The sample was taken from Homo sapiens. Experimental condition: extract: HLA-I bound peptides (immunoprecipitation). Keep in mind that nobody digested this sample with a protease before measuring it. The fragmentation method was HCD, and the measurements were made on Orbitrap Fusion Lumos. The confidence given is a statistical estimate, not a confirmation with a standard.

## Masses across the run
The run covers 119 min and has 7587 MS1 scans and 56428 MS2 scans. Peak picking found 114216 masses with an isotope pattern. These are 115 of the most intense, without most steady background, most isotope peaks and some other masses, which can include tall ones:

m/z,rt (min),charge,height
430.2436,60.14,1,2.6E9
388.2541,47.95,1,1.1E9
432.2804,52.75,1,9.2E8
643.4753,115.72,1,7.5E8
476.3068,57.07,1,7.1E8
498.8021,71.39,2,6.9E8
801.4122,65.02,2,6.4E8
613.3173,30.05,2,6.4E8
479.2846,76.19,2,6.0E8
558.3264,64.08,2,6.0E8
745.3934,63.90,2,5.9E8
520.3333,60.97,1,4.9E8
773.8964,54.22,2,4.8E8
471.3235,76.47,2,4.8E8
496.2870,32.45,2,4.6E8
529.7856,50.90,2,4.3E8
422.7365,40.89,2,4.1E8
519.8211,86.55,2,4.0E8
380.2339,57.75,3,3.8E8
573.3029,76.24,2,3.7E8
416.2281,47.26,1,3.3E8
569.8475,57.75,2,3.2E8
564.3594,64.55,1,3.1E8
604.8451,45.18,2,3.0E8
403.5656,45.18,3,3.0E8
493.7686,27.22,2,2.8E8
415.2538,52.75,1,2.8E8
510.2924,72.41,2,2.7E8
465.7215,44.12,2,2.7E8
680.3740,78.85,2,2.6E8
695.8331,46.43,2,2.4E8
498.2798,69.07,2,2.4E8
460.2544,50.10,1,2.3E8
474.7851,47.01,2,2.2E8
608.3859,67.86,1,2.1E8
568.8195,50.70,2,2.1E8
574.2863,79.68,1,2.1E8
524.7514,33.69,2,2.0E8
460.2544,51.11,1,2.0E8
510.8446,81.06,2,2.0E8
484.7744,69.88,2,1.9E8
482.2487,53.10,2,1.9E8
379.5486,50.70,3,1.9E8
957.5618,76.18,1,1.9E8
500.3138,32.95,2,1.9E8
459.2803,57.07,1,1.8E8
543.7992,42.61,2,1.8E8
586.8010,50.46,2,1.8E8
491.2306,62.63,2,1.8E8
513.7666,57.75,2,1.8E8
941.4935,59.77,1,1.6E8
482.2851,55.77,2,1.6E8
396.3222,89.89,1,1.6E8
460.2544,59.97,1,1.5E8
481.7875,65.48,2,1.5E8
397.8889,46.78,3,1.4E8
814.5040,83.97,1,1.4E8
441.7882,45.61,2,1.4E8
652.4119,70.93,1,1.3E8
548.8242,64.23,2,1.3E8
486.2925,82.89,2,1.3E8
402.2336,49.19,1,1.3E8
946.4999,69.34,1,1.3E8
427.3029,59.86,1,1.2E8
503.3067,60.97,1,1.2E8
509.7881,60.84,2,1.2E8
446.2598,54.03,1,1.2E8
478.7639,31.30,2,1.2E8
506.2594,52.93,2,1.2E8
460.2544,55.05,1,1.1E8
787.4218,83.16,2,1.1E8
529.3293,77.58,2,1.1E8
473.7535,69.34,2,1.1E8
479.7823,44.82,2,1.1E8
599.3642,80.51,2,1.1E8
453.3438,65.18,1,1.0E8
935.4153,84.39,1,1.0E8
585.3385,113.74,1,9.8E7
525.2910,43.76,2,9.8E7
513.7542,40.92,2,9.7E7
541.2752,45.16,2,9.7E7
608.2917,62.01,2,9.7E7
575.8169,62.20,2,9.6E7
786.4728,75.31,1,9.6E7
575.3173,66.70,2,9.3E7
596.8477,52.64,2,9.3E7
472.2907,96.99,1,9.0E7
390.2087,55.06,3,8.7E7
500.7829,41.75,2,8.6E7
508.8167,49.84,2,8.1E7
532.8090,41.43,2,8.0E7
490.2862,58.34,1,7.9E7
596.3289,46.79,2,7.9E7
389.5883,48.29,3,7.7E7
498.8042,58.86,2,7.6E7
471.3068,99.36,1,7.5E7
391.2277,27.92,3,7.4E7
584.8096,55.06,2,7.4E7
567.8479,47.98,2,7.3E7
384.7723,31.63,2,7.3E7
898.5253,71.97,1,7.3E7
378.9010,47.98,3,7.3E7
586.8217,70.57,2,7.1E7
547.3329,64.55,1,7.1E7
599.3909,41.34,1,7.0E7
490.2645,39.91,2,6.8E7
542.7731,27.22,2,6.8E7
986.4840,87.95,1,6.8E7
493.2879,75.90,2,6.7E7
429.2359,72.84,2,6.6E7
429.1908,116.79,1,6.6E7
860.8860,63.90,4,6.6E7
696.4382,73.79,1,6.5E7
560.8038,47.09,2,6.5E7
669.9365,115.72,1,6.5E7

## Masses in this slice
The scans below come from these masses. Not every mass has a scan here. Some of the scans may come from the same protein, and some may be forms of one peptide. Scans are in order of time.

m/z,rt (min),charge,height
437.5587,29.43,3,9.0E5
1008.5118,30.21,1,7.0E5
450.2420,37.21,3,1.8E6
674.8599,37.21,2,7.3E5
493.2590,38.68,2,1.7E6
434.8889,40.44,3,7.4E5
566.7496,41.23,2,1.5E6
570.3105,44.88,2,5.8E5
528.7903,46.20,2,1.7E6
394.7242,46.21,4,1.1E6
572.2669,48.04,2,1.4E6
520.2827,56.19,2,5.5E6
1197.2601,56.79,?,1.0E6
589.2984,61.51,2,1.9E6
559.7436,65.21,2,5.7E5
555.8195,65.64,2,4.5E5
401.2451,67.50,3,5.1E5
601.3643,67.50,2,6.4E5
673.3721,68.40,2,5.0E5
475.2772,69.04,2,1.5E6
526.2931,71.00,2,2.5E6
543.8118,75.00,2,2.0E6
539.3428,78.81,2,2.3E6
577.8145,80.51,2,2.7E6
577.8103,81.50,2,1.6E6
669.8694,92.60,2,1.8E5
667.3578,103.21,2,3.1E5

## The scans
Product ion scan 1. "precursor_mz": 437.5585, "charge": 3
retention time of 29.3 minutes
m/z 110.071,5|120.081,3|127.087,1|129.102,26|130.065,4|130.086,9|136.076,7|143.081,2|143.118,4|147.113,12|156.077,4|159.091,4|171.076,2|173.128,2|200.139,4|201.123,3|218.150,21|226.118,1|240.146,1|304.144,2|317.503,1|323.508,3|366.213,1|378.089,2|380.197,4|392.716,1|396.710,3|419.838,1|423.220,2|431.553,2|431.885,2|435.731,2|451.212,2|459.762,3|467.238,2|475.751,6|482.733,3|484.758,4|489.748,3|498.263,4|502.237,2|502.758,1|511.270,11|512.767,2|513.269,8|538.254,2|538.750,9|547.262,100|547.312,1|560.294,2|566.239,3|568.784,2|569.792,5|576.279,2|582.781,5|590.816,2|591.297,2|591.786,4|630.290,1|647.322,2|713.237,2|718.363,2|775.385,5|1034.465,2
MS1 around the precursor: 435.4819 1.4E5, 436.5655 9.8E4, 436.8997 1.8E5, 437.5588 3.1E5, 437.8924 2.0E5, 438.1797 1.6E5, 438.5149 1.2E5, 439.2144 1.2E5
Ion assignments:
- 147.113: y1
- 218.150: y2
- 576.279: y5
- 396.710: b7^2+
- 489.748: b8^2+
- 547.262: b9^2+
- 582.781: b10^2+
- 129.102: y1-18
- 130.086: y1-17
- 200.139: y2-18
- 201.123: y2-17
- 630.290: y6-17
- 568.784: y10-18^2+
- 240.146: b2-18
- 560.294: b4-17
- 718.363: b6-17
- 775.385: b7-17
- 538.254: b9-18^2+
- 538.750: b9-17^2+
- 431.553: parent-18^3+
- 431.885: parent-17^3+
- 136.076: Imm-Y
- 159.091: Imm-W
Assignment: RTRYSAGWDAK, probability 99%

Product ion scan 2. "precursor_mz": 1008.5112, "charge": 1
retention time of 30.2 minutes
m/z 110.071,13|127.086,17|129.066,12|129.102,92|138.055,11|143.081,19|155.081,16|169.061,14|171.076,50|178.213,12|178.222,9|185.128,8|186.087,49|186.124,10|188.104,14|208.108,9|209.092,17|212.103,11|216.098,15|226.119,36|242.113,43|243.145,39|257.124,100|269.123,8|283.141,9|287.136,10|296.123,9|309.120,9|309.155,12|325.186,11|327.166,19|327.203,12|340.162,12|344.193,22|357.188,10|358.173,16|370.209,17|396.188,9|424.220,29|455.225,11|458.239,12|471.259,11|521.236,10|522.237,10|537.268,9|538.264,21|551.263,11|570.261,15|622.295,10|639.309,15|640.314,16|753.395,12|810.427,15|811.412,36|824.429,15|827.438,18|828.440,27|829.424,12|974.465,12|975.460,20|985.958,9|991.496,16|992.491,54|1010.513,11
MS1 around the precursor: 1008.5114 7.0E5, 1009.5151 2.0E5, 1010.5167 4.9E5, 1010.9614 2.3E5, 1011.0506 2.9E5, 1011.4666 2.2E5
Ion assignments:
- 296.123: y2
- 424.220: y3
- 538.264: y4
- 639.309: y5
- 186.087: b2
- 257.124: b3
- 370.209: b4
- 471.259: b5
- 827.438: b8
- 521.236: y4-17
- 344.193: int TNK
- 357.188: int NKN
- 458.239: int TNKN
Assignment: GQALTNKNY, probability 99%

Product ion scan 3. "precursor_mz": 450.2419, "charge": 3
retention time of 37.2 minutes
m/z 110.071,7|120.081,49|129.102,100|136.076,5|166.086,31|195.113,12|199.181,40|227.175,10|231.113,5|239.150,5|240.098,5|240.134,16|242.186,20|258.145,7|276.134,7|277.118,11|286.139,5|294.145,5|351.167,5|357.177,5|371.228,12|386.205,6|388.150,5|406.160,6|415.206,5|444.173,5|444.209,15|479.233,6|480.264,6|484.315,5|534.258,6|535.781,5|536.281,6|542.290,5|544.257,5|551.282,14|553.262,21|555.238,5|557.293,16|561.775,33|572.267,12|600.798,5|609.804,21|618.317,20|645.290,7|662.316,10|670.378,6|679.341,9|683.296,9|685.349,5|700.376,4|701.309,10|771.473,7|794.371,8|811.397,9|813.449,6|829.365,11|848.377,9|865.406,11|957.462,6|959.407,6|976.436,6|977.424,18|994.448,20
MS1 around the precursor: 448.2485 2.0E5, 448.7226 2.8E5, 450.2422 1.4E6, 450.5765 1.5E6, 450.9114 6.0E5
Ion assignments:
- 166.086: y1
- 294.145: y2
- 551.282: y4
- 679.341: y5
- 794.371: y6
- 865.406: y7
- 994.448: y8
- 561.775: y9^2+
- 618.317: y10^2+
- 227.175: b2
- 484.315: b4
- 670.378: b6
- 276.134: y2-18
- 277.118: y2-17
- 406.160: y3-17
- 534.258: y4-17
- 662.316: y5-17
- 848.377: y7-17
- 976.436: y8-18
- 977.424: y8-17
- 553.262: y9-17^2+
- 609.804: y10-17^2+
- 199.181: a2
- 240.134: int KE-18
- 242.186: int LK
- 258.145: int KE
- 371.228: int LKE
- 386.205: int QKE
- 444.173: int EADQ
- 444.209: int KEAD
- 120.081: Imm-F
Assignment: ILKEADQKEQF, probability 99%

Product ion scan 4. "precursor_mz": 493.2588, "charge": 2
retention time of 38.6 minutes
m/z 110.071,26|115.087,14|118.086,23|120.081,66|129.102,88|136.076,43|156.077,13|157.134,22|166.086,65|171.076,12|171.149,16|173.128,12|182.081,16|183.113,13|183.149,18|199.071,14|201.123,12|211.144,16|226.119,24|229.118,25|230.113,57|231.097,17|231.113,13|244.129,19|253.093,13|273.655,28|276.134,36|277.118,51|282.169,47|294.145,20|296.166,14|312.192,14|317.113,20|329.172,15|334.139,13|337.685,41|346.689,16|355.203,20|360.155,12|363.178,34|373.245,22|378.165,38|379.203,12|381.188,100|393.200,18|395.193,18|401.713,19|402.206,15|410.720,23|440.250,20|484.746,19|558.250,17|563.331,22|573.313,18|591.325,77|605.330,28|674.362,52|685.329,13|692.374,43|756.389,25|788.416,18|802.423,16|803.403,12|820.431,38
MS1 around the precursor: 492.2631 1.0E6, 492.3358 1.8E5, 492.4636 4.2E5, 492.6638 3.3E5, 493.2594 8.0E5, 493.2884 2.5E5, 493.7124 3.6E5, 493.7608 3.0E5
Ion assignments:
- 166.086: y1
- 294.145: y2
- 395.193: y3
- 605.330: y5
- 244.129: b2
- 381.188: b3
- 591.325: b5
- 296.166: b5^2+
- 692.374: b6
- 346.689: b6^2+
- 820.431: b7
- 410.720: b7^2+
- 276.134: y2-18
- 277.118: y2-17
- 378.165: y3-17
- 226.119: b2-18
- 363.178: b3-18
- 231.113: b4-17^2+
- 573.313: b5-18
- 674.362: b6-18
- 337.685: b6-18^2+
- 802.423: b7-18
- 803.403: b7-17
- 401.713: b7-18^2+
- 402.206: b7-17^2+
- 563.331: a5
- 484.746: parent-17^2+
- 183.149: int PI-28
- 211.144: int PI
- 230.113: int TQ
- 253.093: int DH
- 312.192: int PIT
- 440.250: int PITQ
- 110.071: Imm-H
- 120.081: Imm-F
Assignment: KDHPITQF, probability 99%

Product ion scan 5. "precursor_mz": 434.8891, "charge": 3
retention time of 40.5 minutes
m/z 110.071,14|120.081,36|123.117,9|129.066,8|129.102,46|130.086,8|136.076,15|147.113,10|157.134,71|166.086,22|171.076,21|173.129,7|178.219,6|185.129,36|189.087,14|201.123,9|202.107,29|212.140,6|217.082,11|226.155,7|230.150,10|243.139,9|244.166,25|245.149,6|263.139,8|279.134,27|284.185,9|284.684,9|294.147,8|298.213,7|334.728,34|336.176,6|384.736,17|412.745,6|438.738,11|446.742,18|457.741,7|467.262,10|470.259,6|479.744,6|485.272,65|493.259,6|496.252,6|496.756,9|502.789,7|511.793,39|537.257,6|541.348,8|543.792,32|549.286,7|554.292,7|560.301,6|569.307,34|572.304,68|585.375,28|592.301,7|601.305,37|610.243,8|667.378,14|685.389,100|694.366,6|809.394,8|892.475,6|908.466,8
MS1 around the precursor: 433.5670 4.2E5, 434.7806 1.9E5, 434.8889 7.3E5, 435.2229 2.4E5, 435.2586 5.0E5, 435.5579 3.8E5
Ion assignments:
- 147.113: y1
- 294.147: y2
- 412.745: y6^2+
- 470.259: y7^2+
- 543.792: y8^2+
- 601.305: y9^2+
- 217.082: b2
- 129.102: y1-18
- 130.086: y1-17
- 230.150: y2-64
- 511.793: y8-64^2+
- 569.307: y9-64^2+
- 592.301: y9-18^2+
- 496.252: b8-18^2+
- 189.087: a2
- 120.081: Imm-F
Assignment: TDFDRFKVM(+15.99)K, probability 98%

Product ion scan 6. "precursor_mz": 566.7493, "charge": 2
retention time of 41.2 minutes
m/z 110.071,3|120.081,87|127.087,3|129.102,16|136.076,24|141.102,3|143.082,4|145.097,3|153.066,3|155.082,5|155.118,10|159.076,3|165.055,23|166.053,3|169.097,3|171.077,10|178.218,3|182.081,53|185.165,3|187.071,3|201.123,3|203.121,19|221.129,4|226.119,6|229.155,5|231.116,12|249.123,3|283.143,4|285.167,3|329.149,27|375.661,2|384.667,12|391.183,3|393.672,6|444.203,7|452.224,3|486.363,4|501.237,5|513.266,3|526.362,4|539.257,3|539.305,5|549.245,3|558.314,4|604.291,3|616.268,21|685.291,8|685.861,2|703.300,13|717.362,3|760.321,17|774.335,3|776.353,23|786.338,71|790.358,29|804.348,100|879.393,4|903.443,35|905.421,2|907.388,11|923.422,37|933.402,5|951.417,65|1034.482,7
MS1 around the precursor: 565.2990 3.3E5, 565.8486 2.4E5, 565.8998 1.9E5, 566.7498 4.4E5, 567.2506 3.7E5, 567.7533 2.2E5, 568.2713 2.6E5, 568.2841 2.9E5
Ion assignments:
- 182.081: y1
- 329.149: y2
- 285.167: b2
- 501.237: b4
- 616.268: b5
- 703.300: b6
- 804.348: b7
- 951.417: b8
- 685.291: b6-18
- 786.338: b7-18
- 393.672: b7-18^2+
- 933.402: b8-18
- 776.353: a7
- 923.422: a8
- 221.129: int TF-28
- 249.123: int TF
- 120.081: Imm-F
- 136.076: Imm-Y
Assignment: RQSEDSTFY, probability 99%

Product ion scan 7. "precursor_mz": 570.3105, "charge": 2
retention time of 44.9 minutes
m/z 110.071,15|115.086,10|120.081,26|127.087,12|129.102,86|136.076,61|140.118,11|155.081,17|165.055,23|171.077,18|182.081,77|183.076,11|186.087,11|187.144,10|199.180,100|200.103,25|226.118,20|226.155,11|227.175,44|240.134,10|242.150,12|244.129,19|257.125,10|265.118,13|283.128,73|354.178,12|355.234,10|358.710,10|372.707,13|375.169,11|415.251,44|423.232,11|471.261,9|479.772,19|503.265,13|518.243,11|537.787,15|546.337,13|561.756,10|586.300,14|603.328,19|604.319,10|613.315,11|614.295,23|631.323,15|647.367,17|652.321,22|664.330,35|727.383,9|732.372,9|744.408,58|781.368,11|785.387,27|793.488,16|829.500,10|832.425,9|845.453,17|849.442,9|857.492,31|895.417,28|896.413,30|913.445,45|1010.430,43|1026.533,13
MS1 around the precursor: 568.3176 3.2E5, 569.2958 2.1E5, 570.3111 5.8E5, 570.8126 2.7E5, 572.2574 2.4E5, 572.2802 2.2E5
Ion assignments:
- 182.081: y1
- 283.128: y2
- 785.387: y6
- 913.445: y7
- 1026.533: y8
- 227.175: b2
- 355.234: b3
- 744.408: b6
- 372.707: b6^2+
- 857.492: b7
- 479.772: b8^2+
- 265.118: y2-18
- 849.442: y7-64
- 896.413: y7-17
- 727.383: b6-17
- 793.488: b7-64
- 471.261: b8-17^2+
- 199.180: a2
- 829.500: a7
- 242.150: int LQ
- 375.169: int M(+15.99)NI
- 503.265: int KM(+15.99)NI
- 518.243: int QKM(+15.99)N
- 136.076: Imm-Y
Assignment: ILQKM(+15.99)NITY, probability 99%

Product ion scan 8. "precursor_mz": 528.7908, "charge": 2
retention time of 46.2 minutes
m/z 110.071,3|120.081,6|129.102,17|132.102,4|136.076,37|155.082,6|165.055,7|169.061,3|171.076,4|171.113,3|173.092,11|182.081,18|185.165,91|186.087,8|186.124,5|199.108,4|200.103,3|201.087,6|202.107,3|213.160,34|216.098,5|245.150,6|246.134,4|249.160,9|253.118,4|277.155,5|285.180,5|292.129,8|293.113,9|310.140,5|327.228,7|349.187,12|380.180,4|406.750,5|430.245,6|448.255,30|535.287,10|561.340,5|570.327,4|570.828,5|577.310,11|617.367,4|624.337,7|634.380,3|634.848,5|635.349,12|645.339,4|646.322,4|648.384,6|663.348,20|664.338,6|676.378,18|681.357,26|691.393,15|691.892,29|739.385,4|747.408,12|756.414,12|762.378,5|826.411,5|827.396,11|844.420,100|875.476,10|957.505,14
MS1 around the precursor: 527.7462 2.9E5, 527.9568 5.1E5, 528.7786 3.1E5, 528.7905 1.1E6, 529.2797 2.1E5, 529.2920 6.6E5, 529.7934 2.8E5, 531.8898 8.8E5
Ion assignments:
- 182.081: y1
- 310.140: y2
- 624.337: y5
- 681.357: y6
- 844.420: y7
- 957.505: y8
- 213.160: b2
- 561.340: b5
- 292.129: y2-18
- 293.113: y2-17
- 663.348: y6-18
- 826.411: y7-18
- 827.396: y7-17
- 185.165: a2
- 186.124: int GK
- 216.098: int SQ
- 249.160: int LY-28
- 277.155: int LY
- 349.187: int YGK
- 448.255: int YGKV
- 136.076: Imm-Y
Assignment: VLYGKVSQY, probability 99%

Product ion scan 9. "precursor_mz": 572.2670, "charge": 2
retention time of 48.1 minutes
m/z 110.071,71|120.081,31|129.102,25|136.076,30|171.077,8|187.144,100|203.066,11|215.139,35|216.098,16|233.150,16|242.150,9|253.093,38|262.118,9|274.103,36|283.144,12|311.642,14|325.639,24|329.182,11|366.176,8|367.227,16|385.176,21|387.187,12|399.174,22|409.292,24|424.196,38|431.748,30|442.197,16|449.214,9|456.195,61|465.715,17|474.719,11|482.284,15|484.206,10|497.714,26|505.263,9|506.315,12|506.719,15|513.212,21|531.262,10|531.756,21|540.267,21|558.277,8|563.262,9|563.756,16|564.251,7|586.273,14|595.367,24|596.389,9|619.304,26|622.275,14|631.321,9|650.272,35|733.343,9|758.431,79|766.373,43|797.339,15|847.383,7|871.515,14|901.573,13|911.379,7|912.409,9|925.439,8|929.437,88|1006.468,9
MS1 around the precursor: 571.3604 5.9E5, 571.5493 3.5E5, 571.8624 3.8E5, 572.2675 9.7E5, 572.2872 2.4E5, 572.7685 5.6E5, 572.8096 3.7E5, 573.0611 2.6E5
Ion assignments:
- 233.150: y2
- 631.321: y5
- 1006.468: y8
- 253.093: b2
- 366.176: b3
- 513.212: b4
- 650.272: b5
- 325.639: b5^2+
- 797.339: b6
- 399.174: b6^2+
- 911.379: b7
- 456.195: b7^2+
- 506.719: b8^2+
- 215.139: y2-18
- 329.182: y3-18
- 449.214: b4-64
- 586.273: b5-64
- 733.343: b6-64
- 847.383: b7-64
- 497.714: b8-18^2+
- 622.275: a5
- 540.267: parent-64^2+
- 563.262: parent-18^2+
- 563.756: parent-17^2+
- 110.071: Imm-H
- 120.081: Imm-F
Assignment: HDLM(+15.99)HFNTL, probability 99%

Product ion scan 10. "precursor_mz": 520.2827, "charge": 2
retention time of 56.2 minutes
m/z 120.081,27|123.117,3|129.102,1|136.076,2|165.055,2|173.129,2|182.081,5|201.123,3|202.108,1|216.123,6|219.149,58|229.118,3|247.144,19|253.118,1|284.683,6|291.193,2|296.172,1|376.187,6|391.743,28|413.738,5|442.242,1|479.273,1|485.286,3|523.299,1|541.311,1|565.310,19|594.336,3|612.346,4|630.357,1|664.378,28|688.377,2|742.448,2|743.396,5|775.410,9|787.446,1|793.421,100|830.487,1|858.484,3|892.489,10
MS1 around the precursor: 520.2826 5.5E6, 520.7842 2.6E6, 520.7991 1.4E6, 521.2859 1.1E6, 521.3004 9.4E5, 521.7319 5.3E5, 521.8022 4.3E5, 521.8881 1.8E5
Ion assignments:
- 182.081: y1
- 253.118: y2
- 565.310: y5
- 664.378: y6
- 793.421: y7
- 892.489: y8
- 247.144: b2
- 376.187: b3
- 688.377: b6
- 787.446: b7
- 858.484: b8
- 775.410: y7-18
- 219.149: a2
- 830.487: a8
- 201.123: int VE-28
- 229.118: int VE
- 442.242: int EVGR
- 120.081: Imm-F
- 136.076: Imm-Y
Assignment: FVEVGRVAY, probability 99%

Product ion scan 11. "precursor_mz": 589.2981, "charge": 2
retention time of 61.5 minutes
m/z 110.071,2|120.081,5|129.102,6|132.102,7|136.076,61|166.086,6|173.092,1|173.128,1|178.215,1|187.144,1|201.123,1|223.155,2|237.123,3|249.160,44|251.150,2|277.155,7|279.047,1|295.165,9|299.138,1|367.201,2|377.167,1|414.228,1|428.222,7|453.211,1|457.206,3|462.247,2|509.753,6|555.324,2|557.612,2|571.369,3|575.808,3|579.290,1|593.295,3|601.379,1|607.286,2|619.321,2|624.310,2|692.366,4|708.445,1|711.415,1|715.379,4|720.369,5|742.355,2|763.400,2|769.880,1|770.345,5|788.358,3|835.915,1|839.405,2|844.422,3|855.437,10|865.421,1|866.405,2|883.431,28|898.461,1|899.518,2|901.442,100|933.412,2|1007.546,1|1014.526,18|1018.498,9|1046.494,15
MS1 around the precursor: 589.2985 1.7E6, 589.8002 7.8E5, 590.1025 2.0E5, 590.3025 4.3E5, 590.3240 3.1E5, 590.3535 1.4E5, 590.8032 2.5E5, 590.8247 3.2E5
Ion assignments:
- 132.102: y1
- 295.165: y2
- 715.379: y5
- 844.422: y6
- 901.442: y7
- 1014.526: y8
- 277.155: b2
- 619.321: b5
- 720.369: b6
- 883.431: b7
- 1046.494: b8
- 865.421: b7-18
- 866.405: b7-17
- 249.160: a2
- 855.437: a7
- 1018.498: a8
- 136.076: Imm-Y
Assignment: YLGERTYYI, probability 99%

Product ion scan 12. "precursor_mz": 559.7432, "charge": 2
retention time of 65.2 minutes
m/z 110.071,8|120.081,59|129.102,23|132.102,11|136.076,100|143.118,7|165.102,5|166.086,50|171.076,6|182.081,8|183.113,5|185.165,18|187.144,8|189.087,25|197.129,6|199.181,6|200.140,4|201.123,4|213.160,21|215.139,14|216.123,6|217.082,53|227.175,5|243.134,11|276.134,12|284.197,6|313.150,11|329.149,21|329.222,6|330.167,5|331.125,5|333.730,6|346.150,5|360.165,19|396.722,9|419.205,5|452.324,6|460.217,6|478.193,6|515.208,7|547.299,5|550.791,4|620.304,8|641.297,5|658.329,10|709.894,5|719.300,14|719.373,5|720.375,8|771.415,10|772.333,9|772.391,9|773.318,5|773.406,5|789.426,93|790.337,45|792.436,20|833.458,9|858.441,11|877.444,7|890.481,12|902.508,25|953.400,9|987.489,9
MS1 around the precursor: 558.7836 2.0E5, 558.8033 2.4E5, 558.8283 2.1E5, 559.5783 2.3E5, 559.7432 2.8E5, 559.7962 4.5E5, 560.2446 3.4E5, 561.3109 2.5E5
Ion assignments:
- 166.086: y1
- 329.149: y2
- 641.297: y6
- 276.134: b2
- 478.193: b4
- 719.300: b7
- 790.337: b8
- 953.400: b9
- 772.333: b8-18
- 773.318: b8-17
- 313.150: int PSGA
- 331.125: int QSD
- 120.081: Imm-F
- 136.076: Imm-Y
Assignment: FQSDPSGAYF, probability 90%
Probably co-isolated: SELPRFQEL/2 at m/z 559.80, with y1 132.102, b2 217.082, b3 330.167, y6 789.426, b7 858.441, y7 902.508, b8 987.489

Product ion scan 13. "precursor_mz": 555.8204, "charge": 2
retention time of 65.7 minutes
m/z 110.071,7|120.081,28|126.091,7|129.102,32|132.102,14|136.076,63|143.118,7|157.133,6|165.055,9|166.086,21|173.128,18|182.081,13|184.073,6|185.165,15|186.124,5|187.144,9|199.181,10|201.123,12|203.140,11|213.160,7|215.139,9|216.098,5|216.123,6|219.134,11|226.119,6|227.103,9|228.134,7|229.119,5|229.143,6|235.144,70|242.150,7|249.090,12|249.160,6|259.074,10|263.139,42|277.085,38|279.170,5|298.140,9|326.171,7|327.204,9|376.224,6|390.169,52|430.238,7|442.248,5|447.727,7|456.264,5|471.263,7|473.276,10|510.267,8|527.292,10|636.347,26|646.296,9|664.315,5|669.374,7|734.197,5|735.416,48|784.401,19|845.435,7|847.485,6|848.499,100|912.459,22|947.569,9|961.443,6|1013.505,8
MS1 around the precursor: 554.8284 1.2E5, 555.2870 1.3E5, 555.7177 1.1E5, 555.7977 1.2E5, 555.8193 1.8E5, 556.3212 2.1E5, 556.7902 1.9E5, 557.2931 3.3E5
Ion assignments:
- 166.086: y1
- 636.347: y5
- 735.416: y6
- 848.499: y7
- 947.569: y8
- 263.139: b2
- 376.224: b3
- 473.276: b8^2+
- 235.144: a2
- 185.165: int VI-28
- 213.160: int VI
- 120.081: Imm-F
- 136.076: Imm-Y
Assignment: YVIVTRNVF, probability 99%
Probably co-isolated: VTQDTFRVF/2 at m/z 556.79, with b2 201.123, y5 669.374, y6 784.401, y7 912.459, y8 1013.505

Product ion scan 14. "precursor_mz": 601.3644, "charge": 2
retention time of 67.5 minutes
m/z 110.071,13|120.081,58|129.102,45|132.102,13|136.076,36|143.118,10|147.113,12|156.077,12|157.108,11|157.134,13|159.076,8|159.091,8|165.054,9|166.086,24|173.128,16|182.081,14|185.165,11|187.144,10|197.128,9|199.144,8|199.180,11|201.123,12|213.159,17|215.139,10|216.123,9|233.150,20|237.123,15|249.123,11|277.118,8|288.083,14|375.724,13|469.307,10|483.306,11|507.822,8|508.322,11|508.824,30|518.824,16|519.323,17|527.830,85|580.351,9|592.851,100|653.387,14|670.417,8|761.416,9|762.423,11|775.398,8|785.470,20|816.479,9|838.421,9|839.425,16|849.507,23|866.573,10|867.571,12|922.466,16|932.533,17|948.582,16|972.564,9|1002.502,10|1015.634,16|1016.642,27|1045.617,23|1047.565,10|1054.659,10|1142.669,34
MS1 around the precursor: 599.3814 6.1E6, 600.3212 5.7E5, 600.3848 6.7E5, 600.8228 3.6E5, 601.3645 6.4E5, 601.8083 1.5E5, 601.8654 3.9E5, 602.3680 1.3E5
Ion assignments:
- 166.086: y1
- 237.123: y2
- 785.470: y7
- 932.533: y8
- 1045.617: y9
- 670.417: b5
- 483.306: b8^2+
- 518.824: b9^2+
- 653.387: b5-17
- 375.724: b6-17^2+
- 849.507: b7-17
- 948.582: b8-17
- 592.851: parent-17^2+
- 120.081: Imm-F
- 519.323: b9^2+ M+1
Assignment: RLFPRPVVAF, probability 99%

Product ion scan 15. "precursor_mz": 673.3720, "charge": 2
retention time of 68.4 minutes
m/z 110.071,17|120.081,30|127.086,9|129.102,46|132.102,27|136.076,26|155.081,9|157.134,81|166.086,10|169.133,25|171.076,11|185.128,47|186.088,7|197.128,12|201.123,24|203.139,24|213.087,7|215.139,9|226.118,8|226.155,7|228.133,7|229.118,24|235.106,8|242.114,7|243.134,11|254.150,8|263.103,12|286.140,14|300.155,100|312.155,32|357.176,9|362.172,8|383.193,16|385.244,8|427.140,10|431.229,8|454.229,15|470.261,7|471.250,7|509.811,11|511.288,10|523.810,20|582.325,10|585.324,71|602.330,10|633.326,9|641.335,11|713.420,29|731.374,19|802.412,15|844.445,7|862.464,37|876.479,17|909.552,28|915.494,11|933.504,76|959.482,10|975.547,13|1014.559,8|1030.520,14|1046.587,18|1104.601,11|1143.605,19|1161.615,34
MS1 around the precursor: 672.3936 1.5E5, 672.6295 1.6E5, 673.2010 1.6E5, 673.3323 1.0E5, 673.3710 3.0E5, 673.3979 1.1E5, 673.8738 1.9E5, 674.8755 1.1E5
Ion assignments:
- 132.102: y1
- 203.139: y2
- 585.324: y6
- 713.420: y7
- 876.479: y8
- 933.504: y9
- 1046.587: y10
- 1161.615: y11
- 185.128: b2
- 300.155: b3
- 470.261: b5
- 633.326: b6
- 915.494: b9
- 1014.559: b10
- 1143.605: b11
- 157.134: a2
- 127.086: int PG-28
- 155.081: int PG
- 201.123: int LD-28
- 226.155: int KP
- 229.118: int LD
- 254.150: int PGV
- 286.140: int DLG
- 357.176: int GVEA
- 383.193: int PGVE
- 454.229: int PGVEA
- 136.076: Imm-Y
Assignment: ALDLGYKPGVEAI, probability 99%

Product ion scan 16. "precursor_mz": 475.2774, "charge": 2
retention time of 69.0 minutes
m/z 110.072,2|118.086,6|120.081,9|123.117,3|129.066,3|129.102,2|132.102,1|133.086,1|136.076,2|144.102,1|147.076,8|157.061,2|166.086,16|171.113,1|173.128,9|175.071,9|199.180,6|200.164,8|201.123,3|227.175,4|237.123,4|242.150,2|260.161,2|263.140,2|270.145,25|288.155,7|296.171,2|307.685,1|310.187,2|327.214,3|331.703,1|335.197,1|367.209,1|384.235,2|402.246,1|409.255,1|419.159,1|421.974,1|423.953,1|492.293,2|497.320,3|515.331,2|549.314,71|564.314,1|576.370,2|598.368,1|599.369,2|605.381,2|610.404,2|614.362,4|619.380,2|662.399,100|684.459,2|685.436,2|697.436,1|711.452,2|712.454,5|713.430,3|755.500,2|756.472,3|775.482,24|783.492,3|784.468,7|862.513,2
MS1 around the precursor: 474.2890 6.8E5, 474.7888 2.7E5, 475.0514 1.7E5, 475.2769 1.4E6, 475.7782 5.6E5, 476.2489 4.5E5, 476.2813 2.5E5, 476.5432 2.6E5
Ion assignments:
- 166.086: y1
- 237.123: y2
- 492.293: y4
- 549.314: y5
- 662.399: y6
- 331.703: y6^2+
- 775.482: y7
- 862.513: y8
- 175.071: b2
- 288.155: b3
- 614.362: b6
- 307.685: b6^2+
- 713.430: b7
- 784.468: b8
- 157.061: b2-18
- 270.145: b3-18
- 147.076: a2
- 260.161: a3
- 685.436: a7
- 756.472: a8
- 171.113: int LG
- 173.128: int SI-28
- 199.180: int IL-28
- 201.123: int SI
- 227.175: int IL
- 327.214: int LGR
- 384.235: int GRVA
- 120.081: Imm-F
Assignment: SSILGRVAF, probability 99%

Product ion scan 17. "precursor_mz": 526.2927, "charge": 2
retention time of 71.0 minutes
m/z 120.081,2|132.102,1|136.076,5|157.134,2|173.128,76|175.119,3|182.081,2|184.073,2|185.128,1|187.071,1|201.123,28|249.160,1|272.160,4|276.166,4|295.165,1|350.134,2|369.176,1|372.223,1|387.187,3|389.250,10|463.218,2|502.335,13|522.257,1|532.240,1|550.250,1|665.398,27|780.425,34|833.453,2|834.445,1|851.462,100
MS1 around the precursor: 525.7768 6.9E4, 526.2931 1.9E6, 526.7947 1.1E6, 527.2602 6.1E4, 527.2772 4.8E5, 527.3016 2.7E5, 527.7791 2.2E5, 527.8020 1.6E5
Ion assignments:
- 175.119: y1
- 276.166: y2
- 389.250: y3
- 502.335: y4
- 665.398: y5
- 780.425: y6
- 851.462: y7
- 201.123: b2
- 272.160: b3
- 387.187: b4
- 550.250: b5
- 372.223: y3-17
- 833.453: y7-18
- 369.176: b4-18
- 532.240: b5-18
- 173.128: a2
- 522.257: a5
- 157.134: int LA-28
- 185.128: int LA
- 187.071: int AD
- 350.134: int ADY
- 463.218: int LADY
- 136.076: Imm-Y
Assignment: SLADYILTR, probability 99%

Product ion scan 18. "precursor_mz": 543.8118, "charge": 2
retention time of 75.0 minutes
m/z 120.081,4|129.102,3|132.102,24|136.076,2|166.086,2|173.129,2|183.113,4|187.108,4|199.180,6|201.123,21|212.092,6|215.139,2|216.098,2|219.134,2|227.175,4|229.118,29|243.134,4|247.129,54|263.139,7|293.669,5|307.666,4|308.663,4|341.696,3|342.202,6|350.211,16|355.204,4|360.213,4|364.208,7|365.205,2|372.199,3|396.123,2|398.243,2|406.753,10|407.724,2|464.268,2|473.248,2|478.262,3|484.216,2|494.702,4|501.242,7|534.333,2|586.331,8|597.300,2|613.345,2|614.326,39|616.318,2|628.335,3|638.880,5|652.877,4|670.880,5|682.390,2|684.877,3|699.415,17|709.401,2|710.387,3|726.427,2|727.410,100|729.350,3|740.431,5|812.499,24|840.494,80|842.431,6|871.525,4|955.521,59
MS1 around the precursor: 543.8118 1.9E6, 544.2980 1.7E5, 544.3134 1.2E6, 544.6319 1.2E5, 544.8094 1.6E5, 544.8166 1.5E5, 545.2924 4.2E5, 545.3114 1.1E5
Ion assignments:
- 132.102: y1
- 247.129: y2
- 360.213: y3
- 871.525: y7
- 216.098: b2
- 372.199: b3
- 501.242: b4
- 614.326: b5
- 307.666: b5^2+
- 727.410: b6
- 364.208: b6^2+
- 840.494: b7
- 955.521: b8
- 478.262: b8^2+
- 229.118: y2-18
- 342.202: y3-18
- 484.216: b4-17
- 597.300: b5-17
- 709.401: b6-18
- 710.387: b6-17
- 355.204: b6-18^2+
- 473.248: a4
- 586.331: a5
- 699.415: a6
- 812.499: a7
- 199.180: int LL-28
- 215.139: int EL-28
- 227.175: int LL
- 243.134: int EL
Assignment: SQRELLLDL, probability 99%

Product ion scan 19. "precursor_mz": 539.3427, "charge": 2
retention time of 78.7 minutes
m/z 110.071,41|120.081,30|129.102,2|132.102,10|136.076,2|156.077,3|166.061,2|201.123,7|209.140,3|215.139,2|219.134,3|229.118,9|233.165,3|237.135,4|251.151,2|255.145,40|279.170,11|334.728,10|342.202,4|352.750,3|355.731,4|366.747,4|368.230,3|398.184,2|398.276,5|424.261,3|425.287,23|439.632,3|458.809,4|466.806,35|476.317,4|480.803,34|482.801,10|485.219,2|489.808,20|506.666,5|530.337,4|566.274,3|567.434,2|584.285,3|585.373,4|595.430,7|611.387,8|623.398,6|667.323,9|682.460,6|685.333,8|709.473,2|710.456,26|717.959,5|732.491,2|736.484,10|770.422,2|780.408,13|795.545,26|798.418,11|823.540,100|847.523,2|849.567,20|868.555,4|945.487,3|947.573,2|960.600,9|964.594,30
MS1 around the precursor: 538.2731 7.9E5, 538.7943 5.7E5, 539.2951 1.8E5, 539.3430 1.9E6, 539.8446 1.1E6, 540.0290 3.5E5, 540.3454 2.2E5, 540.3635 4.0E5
Ion assignments:
- 255.145: y2
- 368.230: y3
- 623.398: y5
- 736.484: y6
- 849.567: y7
- 425.287: y7^2+
- 964.594: y8
- 482.801: y8^2+
- 229.118: b2
- 342.202: b3
- 611.387: b5
- 710.456: b6
- 355.731: b6^2+
- 823.540: b7
- 960.600: b8
- 480.803: b8^2+
- 237.135: y2-18
- 947.573: y8-17
- 201.123: a2
- 682.460: a6
- 795.545: a7
- 530.337: parent-18^2+
- 251.151: int IH
- 110.071: Imm-H
Assignment: IDLLRVIHV, probability 99%

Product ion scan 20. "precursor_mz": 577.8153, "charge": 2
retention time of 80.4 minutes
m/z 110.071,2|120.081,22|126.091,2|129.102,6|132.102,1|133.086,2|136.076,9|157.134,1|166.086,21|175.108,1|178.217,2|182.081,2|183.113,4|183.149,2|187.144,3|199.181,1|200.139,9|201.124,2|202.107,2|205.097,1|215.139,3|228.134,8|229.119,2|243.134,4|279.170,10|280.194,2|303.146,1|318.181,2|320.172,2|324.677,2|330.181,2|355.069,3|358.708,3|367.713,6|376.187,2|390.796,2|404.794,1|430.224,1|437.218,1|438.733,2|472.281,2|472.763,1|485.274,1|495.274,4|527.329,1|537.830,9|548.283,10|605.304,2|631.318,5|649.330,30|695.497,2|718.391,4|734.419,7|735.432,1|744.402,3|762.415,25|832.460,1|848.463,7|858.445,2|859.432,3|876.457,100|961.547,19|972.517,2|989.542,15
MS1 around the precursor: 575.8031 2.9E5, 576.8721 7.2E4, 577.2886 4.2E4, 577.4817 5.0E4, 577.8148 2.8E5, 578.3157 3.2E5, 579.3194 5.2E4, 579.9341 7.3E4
Ion assignments:
- 166.086: y1
- 279.170: y2
- 320.172: b2
- 548.283: b4
- 649.330: b5
- 762.415: b6
- 876.457: b7
- 438.733: b7^2+
- 989.542: b8
- 495.274: b8^2+
- 376.187: y3-17
- 303.146: b2-17
- 631.318: b5-18
- 744.402: b6-18
- 858.445: b7-18
- 859.432: b7-17
- 430.224: b7-17^2+
- 972.517: b8-17
- 734.419: a6
- 848.463: a7
- 961.547: a8
- 187.144: int TI-28
- 200.139: int IN-28
- 201.124: int ID-28
- 215.139: int TI
- 228.134: int IN
- 229.119: int ID
- 120.081: Imm-F
- 136.076: Imm-Y
Assignment: YRIDTINLF, probability 99%

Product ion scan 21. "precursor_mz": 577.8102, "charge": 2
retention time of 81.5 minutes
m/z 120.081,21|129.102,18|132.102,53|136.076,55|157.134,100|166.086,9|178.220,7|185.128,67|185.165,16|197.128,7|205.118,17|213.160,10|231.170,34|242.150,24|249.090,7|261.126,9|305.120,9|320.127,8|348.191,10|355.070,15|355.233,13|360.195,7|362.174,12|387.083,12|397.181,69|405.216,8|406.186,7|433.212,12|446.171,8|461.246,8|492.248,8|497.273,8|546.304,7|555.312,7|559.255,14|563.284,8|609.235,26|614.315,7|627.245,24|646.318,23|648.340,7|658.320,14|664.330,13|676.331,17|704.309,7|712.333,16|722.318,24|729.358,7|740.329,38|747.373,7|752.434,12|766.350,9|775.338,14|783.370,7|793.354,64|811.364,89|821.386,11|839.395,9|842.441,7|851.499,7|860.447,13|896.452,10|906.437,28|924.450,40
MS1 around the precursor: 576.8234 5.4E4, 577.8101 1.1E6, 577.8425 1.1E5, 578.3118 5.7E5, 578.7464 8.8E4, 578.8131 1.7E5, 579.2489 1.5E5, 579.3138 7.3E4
Ion assignments:
- 132.102: y1
- 231.170: y2
- 185.128: b2
- 348.191: b3
- 405.216: b4
- 492.248: b5
- 563.284: b6
- 664.330: b7
- 811.364: b8
- 924.450: b9
- 213.160: y2-18
- 646.318: b7-18
- 747.373: b8-64
- 793.354: b8-18
- 860.447: b9-64
- 906.437: b9-18
- 157.134: a2
- 783.370: a8
- 896.452: a9
- 249.090: int TM(+15.99)
- 261.126: int M(+15.99)L
- 320.127: int ATM(+15.99)
- 360.195: int M(+15.99)LV
- 362.174: int TM(+15.99)L
- 433.212: int ATM(+15.99)L
- 461.246: int TM(+15.99)LV
- 136.076: Imm-Y
Assignment: ALYGSATM(+15.99)LVL, probability 99%

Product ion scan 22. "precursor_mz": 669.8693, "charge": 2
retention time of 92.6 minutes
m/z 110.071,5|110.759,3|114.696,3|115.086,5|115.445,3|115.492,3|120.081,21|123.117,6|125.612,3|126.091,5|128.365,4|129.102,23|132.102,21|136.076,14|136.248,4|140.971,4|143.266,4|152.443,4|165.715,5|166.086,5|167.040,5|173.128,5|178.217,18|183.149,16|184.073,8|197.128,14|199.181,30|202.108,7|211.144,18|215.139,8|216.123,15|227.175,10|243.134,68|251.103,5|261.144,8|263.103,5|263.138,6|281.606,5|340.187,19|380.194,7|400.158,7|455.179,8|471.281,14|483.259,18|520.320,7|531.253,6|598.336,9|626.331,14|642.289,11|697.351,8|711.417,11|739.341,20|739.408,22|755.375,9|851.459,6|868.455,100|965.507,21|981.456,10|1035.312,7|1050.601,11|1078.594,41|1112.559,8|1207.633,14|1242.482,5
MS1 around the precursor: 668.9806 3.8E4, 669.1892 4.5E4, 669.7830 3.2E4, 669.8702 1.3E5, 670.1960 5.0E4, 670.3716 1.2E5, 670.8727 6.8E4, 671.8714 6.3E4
Ion assignments:
- 132.102: y1
- 261.144: y2
- 471.281: y4
- 1112.559: y9
- 227.175: b2
- 626.331: b5
- 739.408: b6
- 868.455: b7
- 965.507: b8
- 483.259: b8^2+
- 1078.594: b9
- 1207.633: b10
- 243.134: y2-18
- 199.181: a2
- 598.336: a5
- 711.417: a6
- 1050.601: a9
- 183.149: int PI-28
- 211.144: int PI
- 263.103: int FD
- 340.187: int LEP
- 380.194: int HLE
- 400.158: int FDH
- 110.071: Imm-H
- 120.081: Imm-F
Assignment: LLFDHLEPIEL, probability 99%

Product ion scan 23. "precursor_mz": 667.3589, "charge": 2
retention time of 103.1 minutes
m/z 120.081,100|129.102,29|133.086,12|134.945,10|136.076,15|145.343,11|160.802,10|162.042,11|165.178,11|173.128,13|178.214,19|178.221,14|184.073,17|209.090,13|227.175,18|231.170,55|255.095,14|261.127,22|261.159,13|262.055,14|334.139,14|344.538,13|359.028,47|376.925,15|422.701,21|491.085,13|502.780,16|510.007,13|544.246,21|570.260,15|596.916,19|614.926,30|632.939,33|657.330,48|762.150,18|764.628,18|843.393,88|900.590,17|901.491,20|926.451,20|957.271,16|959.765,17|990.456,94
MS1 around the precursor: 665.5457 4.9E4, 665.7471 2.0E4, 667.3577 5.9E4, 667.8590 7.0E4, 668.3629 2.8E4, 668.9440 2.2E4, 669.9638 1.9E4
Ion assignments:
- 231.170: y2
- 261.127: b2
- 544.246: b5
- 657.330: b6
- 843.393: b8
- 990.456: b9
- 227.175: int IL
- 261.159: int FI
- 334.139: int GEF
- 120.081: Imm-F
Assignment: M(+15.99)LDPAIGEFILV, probability 90%

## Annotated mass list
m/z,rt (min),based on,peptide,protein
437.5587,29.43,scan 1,RTRYSAGWDAK,HSD17B6 (or a close relative)
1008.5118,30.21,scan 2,GQALTNKNY,CP
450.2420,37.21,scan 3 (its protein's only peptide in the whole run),ILKEADQKEQF,TIGAR (rests on one peptide)
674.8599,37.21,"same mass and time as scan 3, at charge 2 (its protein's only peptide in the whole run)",ILKEADQKEQF,TIGAR (rests on one peptide)
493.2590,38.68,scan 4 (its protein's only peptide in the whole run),KDHPITQF,VPS8 (rests on one peptide)
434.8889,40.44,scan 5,TDFDRFKVM(+15.99)K,RPL14
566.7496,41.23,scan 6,RQSEDSTFY,CP
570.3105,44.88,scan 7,ILQKM(+15.99)NITY,LTN1
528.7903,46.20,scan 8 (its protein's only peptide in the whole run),VLYGKVSQY,UNC93A (rests on one peptide)
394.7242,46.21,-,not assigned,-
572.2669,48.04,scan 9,HDLM(+15.99)HFNTL,PLA2G4A
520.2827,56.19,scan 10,FVEVGRVAY,RPL14
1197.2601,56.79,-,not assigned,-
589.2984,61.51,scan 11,YLGERTYYI,CP
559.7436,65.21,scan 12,FQSDPSGAYF,PSMA2
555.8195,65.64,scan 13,YVIVTRNVF,PIP4K2A
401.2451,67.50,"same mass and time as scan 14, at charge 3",RLFPRPVVAF,MADD
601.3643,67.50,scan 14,RLFPRPVVAF,MADD
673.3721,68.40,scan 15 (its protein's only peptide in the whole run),ALDLGYKPGVEAI,NDUFS1 (rests on one peptide)
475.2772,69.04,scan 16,SSILGRVAF,HSD17B6
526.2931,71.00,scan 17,SLADYILTR,HSD17B6
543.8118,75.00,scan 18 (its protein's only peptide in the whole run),SQRELLLDL,INHBC (rests on one peptide)
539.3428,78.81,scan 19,IDLLRVIHV,ATXN10
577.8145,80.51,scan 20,YRIDTINLF,CP
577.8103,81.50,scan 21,ALYGSATM(+15.99)LVL,FBP1
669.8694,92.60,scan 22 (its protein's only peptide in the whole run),LLFDHLEPIEL,RASGRP3 (rests on one peptide)
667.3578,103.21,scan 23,M(+15.99)LDPAIGEFILV,FBP1

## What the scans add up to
- Scans 1, 16 and 17: 3 peptides of 17-beta-hydroxysteroid dehydrogenase type 6 (HSD17B6, O14756). These scans cover residues 163-171, 278-288 and 300-308 of its 317 residues. 1 of the peptides could also come from a close relative.
- Scans 2, 6, 11 and 20: 4 peptides of Ceruloplasmin (CP, P00450). These scans cover residues 301-317 and 720-736 of its 1065 residues.
- Scans 5 and 10: 2 peptides of Large ribosomal subunit protein eL14 (RPL14, P50914). These scans cover residues 6-14 and 105-114 of its 215 residues.
- Scans 21 and 23: 2 peptides of Fructose-1,6-bisphosphatase 1 (FBP1, P09467). These scans cover residues 166-176 and 186-197 of its 338 residues.